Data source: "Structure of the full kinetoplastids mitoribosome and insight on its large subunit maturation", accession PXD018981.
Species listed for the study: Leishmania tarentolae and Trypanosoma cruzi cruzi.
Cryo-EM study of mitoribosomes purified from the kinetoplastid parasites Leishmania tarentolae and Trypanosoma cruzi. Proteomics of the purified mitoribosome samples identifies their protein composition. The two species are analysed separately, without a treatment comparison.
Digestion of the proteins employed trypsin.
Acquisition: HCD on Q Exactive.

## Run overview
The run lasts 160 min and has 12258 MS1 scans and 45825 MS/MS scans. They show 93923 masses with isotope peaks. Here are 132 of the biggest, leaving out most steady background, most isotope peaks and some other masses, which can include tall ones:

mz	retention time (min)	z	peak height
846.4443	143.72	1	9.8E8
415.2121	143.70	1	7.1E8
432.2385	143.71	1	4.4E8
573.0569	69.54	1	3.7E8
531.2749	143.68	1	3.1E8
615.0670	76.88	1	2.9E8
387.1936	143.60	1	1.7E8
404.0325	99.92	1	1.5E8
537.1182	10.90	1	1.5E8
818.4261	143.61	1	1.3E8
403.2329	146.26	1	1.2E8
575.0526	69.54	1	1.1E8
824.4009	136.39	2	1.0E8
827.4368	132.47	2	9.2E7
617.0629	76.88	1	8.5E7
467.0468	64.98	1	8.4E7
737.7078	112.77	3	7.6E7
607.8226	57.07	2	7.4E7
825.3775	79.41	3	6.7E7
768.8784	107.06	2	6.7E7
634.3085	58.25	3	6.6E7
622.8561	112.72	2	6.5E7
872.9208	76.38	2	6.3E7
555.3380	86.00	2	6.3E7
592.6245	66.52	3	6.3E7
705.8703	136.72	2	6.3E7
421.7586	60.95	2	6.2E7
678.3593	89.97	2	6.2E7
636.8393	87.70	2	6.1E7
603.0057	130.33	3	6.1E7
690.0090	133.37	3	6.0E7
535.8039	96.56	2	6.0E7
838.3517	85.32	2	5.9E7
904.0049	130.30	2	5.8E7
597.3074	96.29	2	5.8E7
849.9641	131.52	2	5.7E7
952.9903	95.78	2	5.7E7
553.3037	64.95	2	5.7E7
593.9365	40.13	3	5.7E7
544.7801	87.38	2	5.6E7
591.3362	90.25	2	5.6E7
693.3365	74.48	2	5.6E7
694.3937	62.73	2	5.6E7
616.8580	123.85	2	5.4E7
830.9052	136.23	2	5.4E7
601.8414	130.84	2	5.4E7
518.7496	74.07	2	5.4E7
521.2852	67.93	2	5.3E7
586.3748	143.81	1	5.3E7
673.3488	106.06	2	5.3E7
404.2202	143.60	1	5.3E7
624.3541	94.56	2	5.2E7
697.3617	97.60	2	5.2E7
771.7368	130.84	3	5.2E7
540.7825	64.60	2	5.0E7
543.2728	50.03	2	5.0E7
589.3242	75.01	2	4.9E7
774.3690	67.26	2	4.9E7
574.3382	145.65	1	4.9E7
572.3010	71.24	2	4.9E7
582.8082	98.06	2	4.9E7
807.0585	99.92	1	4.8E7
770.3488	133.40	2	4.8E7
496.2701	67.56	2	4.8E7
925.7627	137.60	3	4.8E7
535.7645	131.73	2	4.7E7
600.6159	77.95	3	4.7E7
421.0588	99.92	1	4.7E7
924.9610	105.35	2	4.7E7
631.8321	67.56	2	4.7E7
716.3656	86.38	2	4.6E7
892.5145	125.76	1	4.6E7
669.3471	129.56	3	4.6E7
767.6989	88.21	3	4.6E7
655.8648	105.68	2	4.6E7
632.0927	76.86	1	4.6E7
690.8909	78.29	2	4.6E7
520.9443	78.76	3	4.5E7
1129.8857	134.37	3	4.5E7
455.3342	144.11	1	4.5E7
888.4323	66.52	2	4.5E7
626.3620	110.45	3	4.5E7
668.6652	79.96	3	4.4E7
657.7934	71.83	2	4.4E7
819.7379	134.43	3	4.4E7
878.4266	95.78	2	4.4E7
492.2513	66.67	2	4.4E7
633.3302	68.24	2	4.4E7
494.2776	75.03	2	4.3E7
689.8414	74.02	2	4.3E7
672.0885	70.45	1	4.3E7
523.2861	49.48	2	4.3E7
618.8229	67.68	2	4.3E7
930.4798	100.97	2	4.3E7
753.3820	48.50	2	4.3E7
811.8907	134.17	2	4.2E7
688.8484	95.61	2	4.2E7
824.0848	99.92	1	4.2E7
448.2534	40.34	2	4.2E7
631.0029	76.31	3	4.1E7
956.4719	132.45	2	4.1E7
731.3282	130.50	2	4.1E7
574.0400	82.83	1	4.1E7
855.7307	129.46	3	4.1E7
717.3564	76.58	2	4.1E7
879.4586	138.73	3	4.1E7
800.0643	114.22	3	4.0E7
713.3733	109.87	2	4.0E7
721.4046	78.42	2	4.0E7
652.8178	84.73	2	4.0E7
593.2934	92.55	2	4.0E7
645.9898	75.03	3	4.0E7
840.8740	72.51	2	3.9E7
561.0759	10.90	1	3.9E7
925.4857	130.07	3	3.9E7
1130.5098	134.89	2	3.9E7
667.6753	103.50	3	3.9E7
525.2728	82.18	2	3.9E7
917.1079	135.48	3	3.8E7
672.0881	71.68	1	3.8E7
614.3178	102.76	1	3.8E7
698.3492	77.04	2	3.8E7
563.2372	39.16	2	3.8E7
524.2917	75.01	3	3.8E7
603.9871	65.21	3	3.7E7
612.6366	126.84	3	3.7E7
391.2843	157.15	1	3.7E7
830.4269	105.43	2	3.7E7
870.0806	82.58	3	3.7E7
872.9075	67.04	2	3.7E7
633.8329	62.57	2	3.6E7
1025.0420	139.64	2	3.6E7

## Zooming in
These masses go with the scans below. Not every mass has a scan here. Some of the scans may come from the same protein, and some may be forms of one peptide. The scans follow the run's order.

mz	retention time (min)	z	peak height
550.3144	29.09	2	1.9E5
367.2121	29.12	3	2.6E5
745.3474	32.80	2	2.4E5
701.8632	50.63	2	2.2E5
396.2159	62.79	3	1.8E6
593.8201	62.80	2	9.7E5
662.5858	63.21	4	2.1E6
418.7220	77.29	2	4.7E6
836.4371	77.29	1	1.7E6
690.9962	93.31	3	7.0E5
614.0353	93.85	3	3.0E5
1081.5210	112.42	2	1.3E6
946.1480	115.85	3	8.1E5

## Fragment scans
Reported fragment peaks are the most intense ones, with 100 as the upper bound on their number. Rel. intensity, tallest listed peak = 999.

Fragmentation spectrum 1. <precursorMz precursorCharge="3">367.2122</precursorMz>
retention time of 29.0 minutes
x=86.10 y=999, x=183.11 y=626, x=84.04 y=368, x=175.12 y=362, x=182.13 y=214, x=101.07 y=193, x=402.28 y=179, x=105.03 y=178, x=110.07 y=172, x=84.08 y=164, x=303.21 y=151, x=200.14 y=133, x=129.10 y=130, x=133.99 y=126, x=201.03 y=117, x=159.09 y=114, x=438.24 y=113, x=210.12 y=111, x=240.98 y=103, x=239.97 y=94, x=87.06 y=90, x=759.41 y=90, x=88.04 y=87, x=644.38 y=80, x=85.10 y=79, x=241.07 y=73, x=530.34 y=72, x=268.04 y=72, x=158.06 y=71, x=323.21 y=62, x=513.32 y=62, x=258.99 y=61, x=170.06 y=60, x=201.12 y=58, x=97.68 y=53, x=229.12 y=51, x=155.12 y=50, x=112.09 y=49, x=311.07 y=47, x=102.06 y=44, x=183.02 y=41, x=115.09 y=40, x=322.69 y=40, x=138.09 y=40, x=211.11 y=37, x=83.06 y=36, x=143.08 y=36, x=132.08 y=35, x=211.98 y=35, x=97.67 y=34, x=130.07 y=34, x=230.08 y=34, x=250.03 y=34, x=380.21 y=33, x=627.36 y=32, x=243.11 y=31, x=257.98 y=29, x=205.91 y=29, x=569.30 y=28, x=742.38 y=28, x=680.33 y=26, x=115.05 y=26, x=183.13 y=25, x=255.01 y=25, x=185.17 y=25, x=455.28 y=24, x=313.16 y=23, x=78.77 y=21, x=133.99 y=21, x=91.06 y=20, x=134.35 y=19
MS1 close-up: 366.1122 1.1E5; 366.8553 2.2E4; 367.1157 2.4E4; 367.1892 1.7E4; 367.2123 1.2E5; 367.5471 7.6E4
Peaks accounted for:
  175.12 y1
  303.21 y2
  402.28 y3
  530.34 y4
  644.38 y5
  322.69 y5++
  759.41 y6
  380.21 y6++
  513.32 y4-NH3
  627.36 y5-NH3
  742.38 y6-NH3
  210.12 b2-H2O
  211.11 b2-NH3
  323.21 b3-H2O
  438.24 b4-H2O
  680.33 b6-H2O
  101.07 a1
  200.14 a2
  201.12 int(LD-CO)
  229.12 int(LD)
  230.08 int(DN)
  243.11 int(NQ)
  84.04 Imm-Q-NH3
  84.08 Imm-K-NH3
  86.10 Imm-L/I
  87.06 Imm-N
  88.04 Imm-D
  112.09 Imm-R-NH3
Best candidate: QVLDNQVKR
P(correct): 0.99

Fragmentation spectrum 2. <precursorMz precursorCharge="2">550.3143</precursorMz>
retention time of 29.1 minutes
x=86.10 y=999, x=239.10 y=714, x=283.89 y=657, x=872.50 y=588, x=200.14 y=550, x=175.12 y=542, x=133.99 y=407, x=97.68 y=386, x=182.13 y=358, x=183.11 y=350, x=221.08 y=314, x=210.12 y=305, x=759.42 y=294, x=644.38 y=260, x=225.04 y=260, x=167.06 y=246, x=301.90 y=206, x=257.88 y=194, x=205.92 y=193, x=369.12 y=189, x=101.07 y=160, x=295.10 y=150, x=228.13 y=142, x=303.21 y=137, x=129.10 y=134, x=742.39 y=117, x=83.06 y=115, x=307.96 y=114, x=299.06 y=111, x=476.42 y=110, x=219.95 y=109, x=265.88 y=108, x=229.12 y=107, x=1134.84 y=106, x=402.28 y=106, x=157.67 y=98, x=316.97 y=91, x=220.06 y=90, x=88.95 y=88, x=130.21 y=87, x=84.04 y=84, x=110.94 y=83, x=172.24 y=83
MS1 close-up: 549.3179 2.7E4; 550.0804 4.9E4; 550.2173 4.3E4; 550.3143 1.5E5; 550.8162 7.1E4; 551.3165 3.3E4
The same neutral mass as scan 1, in a different charge state and at about the same time. Shared peaks include scan 1's y1, y2, y3, y5 and y6.
Peaks accounted for:
  175.12 y1
  303.21 y2
  402.28 y3
  644.38 y5
  759.42 y6
  872.50 y7
  228.13 b2
  742.39 y6-NH3
  210.12 b2-H2O
  101.07 a1
  200.14 a2
  84.04 Imm-Q-NH3
  86.10 Imm-L/I
Best candidate: QVLDNQVKR
P(correct): 0.99

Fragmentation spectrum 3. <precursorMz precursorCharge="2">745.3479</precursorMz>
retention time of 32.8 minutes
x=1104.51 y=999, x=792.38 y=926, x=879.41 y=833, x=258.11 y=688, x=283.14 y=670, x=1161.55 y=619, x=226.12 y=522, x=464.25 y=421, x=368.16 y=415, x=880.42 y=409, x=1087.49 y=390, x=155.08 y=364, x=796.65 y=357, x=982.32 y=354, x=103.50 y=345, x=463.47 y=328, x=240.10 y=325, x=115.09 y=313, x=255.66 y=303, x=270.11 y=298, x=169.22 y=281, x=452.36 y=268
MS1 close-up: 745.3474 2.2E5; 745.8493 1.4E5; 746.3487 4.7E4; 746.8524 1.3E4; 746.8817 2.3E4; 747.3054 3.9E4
Peaks accounted for:
  464.25 y4
  792.38 y8
  879.41 y9
  1104.51 y11
  1161.55 y12
  258.11 b3
  1087.49 y11-NH3
  240.10 b3-H2O
  368.16 b5-H2O
  155.08 int(GP)
  226.12 int(PQ)
  283.14 int(GPQ)
Best candidate: EGAAGPQSGEAATSTR
P(correct): 0.90

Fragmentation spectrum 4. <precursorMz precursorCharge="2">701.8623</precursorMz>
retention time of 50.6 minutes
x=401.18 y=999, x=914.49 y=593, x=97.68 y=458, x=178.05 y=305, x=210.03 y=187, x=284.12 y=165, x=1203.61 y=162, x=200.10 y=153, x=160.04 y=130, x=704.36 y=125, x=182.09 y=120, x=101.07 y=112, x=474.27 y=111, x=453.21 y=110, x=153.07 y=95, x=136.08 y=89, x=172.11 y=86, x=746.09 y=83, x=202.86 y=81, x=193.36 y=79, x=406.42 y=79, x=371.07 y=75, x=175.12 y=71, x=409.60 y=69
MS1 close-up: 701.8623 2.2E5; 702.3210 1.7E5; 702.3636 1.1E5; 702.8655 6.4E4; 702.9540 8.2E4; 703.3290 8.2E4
Peaks accounted for:
  175.12 y1
  474.27 y4
  704.36 y6
  914.49 y8
  1203.61 y11
  200.10 b2
  182.09 b2-H2O
  284.12 b3-NH3
  101.07 a1
  172.11 a2
Best candidate: QATSTPITEPTTR
P(correct): 0.90

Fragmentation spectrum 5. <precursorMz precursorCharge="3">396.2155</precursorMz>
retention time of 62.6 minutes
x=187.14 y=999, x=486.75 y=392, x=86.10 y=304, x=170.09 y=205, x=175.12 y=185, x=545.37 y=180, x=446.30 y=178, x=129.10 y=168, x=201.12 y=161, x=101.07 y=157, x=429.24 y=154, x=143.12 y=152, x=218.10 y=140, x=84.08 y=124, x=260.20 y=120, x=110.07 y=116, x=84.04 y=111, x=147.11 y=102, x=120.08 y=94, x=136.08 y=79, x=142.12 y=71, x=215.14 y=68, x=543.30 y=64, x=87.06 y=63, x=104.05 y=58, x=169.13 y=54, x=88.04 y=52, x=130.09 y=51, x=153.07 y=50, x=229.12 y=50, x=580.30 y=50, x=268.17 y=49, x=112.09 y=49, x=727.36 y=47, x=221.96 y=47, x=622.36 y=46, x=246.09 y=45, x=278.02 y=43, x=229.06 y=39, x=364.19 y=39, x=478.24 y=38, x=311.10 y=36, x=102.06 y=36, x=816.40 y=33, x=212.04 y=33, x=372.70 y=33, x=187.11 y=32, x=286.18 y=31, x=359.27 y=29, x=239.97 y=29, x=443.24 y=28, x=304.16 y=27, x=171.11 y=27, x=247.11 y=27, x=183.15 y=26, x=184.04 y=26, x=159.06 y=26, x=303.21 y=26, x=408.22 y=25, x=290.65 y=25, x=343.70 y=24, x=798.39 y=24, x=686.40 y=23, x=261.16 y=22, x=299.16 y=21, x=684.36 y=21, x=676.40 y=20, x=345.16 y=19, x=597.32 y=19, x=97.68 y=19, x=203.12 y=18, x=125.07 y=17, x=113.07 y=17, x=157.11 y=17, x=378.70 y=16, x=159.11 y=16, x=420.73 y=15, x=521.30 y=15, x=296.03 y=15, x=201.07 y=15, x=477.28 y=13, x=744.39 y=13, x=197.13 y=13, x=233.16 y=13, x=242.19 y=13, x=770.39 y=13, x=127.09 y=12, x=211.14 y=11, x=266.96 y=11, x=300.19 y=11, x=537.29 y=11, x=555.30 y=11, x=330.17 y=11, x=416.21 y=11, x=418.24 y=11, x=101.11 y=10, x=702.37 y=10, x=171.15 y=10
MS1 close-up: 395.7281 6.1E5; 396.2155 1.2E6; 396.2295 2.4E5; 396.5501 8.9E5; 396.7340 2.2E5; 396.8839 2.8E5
Peaks accounted for:
  175.12 y1
  304.16 y2
  597.32 y4
  299.16 y4++
  744.39 y5
  372.70 y5++
  429.24 y6++
  486.75 y7++
  543.30 y8++
  215.14 b2
  330.17 b3
  157.11 y1-H2O
  443.24 y3-NH3
  580.30 y4-NH3
  290.65 y4-NH3++
  420.73 y6-NH3++
  478.24 y7-NH3++
  197.13 b2-H2O
  187.14 a2
  201.12 int(ID-CO)
  229.12 int(ID)
  84.04 Imm-E-H2O
  86.10 Imm-L/I
  88.04 Imm-D
  102.06 Imm-E
  110.07 Imm-H
  112.09 Imm-R-NH3
  120.08 Imm-F
Best candidate: TIDIFHRER
P(correct): 0.99
Looks chimeric with: NMVSVLK, 2+, precursor 395.73. Ions: y1 147.11, b2 246.09, y2 260.20, b3 345.16, y3 359.27, y4 446.30, y5 545.37, y6 676.40

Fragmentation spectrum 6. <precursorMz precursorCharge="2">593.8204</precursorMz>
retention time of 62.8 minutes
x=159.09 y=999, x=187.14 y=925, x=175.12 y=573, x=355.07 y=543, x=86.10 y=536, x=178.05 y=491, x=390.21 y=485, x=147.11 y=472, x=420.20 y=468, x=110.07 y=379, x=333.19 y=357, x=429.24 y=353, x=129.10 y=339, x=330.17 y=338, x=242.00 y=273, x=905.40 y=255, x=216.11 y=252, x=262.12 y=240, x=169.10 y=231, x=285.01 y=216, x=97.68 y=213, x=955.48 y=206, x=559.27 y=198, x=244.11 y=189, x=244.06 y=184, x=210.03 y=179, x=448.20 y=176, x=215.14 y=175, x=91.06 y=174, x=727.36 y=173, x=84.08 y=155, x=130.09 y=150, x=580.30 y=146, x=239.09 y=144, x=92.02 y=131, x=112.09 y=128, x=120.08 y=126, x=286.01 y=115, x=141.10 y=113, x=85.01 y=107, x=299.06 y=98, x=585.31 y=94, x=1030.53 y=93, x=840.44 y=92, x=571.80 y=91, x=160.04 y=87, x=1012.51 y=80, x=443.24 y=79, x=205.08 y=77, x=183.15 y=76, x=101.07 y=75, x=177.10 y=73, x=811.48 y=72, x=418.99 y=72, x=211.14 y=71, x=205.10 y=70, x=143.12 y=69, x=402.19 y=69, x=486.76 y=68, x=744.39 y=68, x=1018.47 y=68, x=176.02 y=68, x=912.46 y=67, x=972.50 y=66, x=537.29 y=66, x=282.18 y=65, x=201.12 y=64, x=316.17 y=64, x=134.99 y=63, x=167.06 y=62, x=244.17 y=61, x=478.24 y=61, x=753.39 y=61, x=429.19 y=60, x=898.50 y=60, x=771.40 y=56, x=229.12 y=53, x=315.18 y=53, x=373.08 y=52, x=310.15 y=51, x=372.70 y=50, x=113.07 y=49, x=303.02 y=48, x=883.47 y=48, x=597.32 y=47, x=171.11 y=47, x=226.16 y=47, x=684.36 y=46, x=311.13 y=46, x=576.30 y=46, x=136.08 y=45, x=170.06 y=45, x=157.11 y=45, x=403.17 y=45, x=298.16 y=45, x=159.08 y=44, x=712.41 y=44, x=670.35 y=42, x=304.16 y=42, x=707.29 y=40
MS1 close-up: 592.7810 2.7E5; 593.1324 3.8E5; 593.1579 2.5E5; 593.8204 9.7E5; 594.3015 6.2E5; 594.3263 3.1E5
The same neutral mass as scan 5, in a different charge state and at about the same time. Shared peaks include that scan's b3, y1, y2, y4, y5, y5++, y6++ and y7++.
Peaks accounted for:
  175.12 y1
  304.16 y2
  597.32 y4
  744.39 y5
  372.70 y5++
  429.24 y6++
  972.50 y7
  486.76 y7++
  215.14 b2
  330.17 b3
  727.36 b6
  883.47 b7
  1012.51 b8
  157.11 y1-H2O
  443.24 y3-NH3
  580.30 y4-NH3
  840.44 y6-NH3
  955.48 y7-NH3
  478.24 y7-NH3++
  187.14 a2
  585.31 precursor-NH3++
  86.10 Imm-L/I
  110.07 Imm-H
  112.09 Imm-R-NH3
  120.08 Imm-F
Best candidate: TIDIFHRER
P(correct): 0.99

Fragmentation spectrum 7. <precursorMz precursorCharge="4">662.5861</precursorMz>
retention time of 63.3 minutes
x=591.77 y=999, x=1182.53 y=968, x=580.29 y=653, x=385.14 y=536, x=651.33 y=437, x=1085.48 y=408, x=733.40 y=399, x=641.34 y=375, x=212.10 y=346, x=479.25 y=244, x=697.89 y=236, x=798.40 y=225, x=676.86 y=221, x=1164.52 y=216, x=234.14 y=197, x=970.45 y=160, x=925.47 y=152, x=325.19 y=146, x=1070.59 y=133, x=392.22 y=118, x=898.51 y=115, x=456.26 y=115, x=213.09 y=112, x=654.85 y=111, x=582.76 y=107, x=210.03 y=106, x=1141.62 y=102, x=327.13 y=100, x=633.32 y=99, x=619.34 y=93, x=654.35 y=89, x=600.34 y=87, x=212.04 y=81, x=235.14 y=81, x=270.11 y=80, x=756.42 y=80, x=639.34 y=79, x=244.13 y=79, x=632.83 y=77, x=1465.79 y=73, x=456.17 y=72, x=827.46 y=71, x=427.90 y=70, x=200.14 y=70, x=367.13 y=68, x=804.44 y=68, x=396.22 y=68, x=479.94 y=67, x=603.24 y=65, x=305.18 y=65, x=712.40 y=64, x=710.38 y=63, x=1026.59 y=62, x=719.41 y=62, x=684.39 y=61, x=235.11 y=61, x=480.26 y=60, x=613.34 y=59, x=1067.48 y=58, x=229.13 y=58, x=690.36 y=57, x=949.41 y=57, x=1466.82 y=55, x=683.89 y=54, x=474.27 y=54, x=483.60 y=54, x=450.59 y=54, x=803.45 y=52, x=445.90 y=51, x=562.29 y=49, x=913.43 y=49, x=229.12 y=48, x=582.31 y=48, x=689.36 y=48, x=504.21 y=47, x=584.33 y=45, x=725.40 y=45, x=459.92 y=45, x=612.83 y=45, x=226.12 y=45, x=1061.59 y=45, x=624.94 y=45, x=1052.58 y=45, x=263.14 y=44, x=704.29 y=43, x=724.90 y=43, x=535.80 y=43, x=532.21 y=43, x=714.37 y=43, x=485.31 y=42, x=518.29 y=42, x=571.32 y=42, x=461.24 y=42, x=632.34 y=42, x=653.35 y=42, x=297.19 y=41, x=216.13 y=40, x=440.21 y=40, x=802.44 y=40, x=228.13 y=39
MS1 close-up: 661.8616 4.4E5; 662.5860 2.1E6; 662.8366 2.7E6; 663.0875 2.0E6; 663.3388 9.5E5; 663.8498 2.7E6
Peaks accounted for: none made
Best candidate: unassigned

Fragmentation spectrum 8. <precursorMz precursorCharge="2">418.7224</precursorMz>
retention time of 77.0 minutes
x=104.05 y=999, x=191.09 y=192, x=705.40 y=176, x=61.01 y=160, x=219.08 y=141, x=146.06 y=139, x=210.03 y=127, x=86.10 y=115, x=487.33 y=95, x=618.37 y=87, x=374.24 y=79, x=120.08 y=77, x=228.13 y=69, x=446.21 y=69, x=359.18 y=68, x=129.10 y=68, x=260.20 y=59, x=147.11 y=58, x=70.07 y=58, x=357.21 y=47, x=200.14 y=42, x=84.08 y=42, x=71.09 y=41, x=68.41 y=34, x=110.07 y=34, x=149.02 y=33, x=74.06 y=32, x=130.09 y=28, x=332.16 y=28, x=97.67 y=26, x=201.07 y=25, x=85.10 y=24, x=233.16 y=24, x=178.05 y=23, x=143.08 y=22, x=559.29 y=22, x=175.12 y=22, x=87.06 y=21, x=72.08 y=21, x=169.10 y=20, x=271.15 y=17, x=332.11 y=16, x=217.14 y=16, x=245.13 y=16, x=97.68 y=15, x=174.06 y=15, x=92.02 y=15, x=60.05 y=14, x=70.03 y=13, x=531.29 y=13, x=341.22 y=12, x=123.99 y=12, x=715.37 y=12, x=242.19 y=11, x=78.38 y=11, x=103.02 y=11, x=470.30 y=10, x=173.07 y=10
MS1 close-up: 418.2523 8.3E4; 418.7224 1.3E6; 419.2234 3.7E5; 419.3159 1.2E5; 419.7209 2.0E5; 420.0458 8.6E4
Peaks accounted for:
  147.11 y1
  260.20 y2
  374.24 y3
  487.33 y4
  618.37 y5
  705.40 y6
  219.08 b2
  129.10 y1-H2O
  130.09 y1-NH3
  242.19 y2-H2O
  357.21 y3-NH3
  470.30 y4-NH3
  201.07 b2-H2O
  332.11 b3-H2O
  191.09 a2
  200.14 int(LN-CO)
  217.14 int(ML-CO)
  228.13 int(LN)
  245.13 int(ML)
  332.16 int(SML)
  341.22 int(LNI)
  359.18 int(MLN)
  446.21 int(SMLN)
  60.05 Imm-S
  84.08 Imm-K-NH3
  86.10 Imm-L/I
  87.06 Imm-N
  104.05 Imm-M
Best candidate: MSMLNIK
P(correct): 0.99

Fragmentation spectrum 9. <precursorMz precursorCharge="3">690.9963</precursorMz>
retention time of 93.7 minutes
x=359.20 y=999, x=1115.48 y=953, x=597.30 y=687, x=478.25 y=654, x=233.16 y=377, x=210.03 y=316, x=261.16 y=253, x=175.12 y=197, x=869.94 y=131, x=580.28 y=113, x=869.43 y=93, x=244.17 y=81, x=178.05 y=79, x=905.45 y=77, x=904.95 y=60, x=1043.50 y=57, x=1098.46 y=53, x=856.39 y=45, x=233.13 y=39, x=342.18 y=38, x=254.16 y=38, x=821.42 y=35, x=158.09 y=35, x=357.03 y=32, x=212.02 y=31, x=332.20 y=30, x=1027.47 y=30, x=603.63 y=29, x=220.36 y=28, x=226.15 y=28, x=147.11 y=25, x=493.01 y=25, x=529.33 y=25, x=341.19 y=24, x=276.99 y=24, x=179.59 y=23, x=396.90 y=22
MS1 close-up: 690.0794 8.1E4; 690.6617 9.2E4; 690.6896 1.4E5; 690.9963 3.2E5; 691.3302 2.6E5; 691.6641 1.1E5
Peaks accounted for: none made
Best candidate: not identified

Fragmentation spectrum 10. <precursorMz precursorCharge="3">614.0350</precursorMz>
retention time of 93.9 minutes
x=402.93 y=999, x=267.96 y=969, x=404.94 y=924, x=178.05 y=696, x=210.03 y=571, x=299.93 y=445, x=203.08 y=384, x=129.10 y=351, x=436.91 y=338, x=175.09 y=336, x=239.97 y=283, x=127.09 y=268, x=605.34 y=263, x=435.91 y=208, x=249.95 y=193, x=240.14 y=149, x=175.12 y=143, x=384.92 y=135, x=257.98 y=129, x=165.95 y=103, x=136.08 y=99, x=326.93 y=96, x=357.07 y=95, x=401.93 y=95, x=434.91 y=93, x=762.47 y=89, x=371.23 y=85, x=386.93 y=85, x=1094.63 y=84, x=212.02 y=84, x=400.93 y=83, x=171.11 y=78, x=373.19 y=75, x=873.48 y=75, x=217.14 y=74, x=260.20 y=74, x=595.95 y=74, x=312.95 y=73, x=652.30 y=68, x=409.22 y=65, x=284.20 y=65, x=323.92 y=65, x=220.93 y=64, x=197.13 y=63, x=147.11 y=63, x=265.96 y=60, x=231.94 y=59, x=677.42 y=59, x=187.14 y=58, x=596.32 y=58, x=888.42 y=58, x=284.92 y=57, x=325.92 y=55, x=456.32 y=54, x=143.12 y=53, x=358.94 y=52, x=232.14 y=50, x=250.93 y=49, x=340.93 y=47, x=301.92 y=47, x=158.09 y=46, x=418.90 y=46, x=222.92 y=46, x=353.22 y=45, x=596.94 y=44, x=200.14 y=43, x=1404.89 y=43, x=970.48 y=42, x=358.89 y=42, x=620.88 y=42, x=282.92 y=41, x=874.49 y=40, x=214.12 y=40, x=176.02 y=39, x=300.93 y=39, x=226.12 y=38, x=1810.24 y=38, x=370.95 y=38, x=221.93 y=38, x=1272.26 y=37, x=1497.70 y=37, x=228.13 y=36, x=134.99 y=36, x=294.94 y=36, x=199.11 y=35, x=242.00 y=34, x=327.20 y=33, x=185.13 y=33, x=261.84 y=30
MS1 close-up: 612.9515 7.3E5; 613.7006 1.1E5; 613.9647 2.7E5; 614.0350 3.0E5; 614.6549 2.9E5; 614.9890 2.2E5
Peaks accounted for:
  147.11 y1
  260.20 y2
  456.32 y4
  620.88 y12++
  677.42 y13++
  762.47 y15++
  203.08 b2
  373.19 b4
  129.10 y1-H2O
  284.20 y5-NH3++
  175.09 a2
Best candidate: AMIGIISGGGRIEKPVLK selected as M+1
P(correct): 0.85

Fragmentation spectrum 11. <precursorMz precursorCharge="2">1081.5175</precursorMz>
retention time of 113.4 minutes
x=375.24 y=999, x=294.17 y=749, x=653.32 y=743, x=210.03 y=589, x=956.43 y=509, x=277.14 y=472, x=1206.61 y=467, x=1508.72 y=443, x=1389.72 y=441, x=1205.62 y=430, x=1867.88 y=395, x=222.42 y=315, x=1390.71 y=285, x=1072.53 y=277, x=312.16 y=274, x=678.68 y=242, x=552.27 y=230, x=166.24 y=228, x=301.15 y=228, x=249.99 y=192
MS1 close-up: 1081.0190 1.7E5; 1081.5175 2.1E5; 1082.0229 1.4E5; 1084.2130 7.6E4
Peaks accounted for: none made
Best candidate: unidentified
A peptide near this m/z would explain some peaks: HRPFDTSDASEFAPLDLSR, 2+, precursor 1081.02. Ions: b2 294.17, y3 375.24, b5 653.32, b8 956.43, y11 1205.62, y14 1508.72, y17 1867.88

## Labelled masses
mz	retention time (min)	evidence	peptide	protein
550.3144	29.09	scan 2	QVLDNQVKR	Uncharacterized protein (A0A640K9E5)
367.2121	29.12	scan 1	QVLDNQVKR	Uncharacterized protein (A0A640K9E5)
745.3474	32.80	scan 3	EGAAGPQSGEAATSTR	J domain-containing protein (A0A640L1D4)
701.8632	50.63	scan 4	QATSTPITEPTTR	J domain-containing protein (A0A640L1D4)
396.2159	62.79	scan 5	TIDIFHRER	Uncharacterized protein (A0A640K9E5)
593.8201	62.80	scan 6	TIDIFHRER	Uncharacterized protein (A0A640K9E5)
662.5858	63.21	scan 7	not assigned	-
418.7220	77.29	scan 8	MSMLNIK	Uncharacterized protein (A0A640K9E5)
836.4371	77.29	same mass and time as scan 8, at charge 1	MSMLNIK	Uncharacterized protein (A0A640K9E5)
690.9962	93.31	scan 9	not assigned	-
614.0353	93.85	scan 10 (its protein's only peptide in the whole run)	AMIGIISGGGRIEKPVLK selected as M+1	60S ribosomal protein L2, putative (A0A640KW35) (rests on one peptide)
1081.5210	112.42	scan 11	not assigned	-
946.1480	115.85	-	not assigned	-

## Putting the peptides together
- Scans 1, 2, 5, 6 and 8: 3 peptides of Uncharacterized protein (LtaPh_0700700, A0A640K9E5). These scans cover residues 182-190 and 199-214 of its 235 residues.
- Scans 3 and 4: 2 peptides of J domain-containing protein (LtaPh_3651100, A0A640L1D4). These scans cover residues 113-128 and 261-273 of its 368 residues.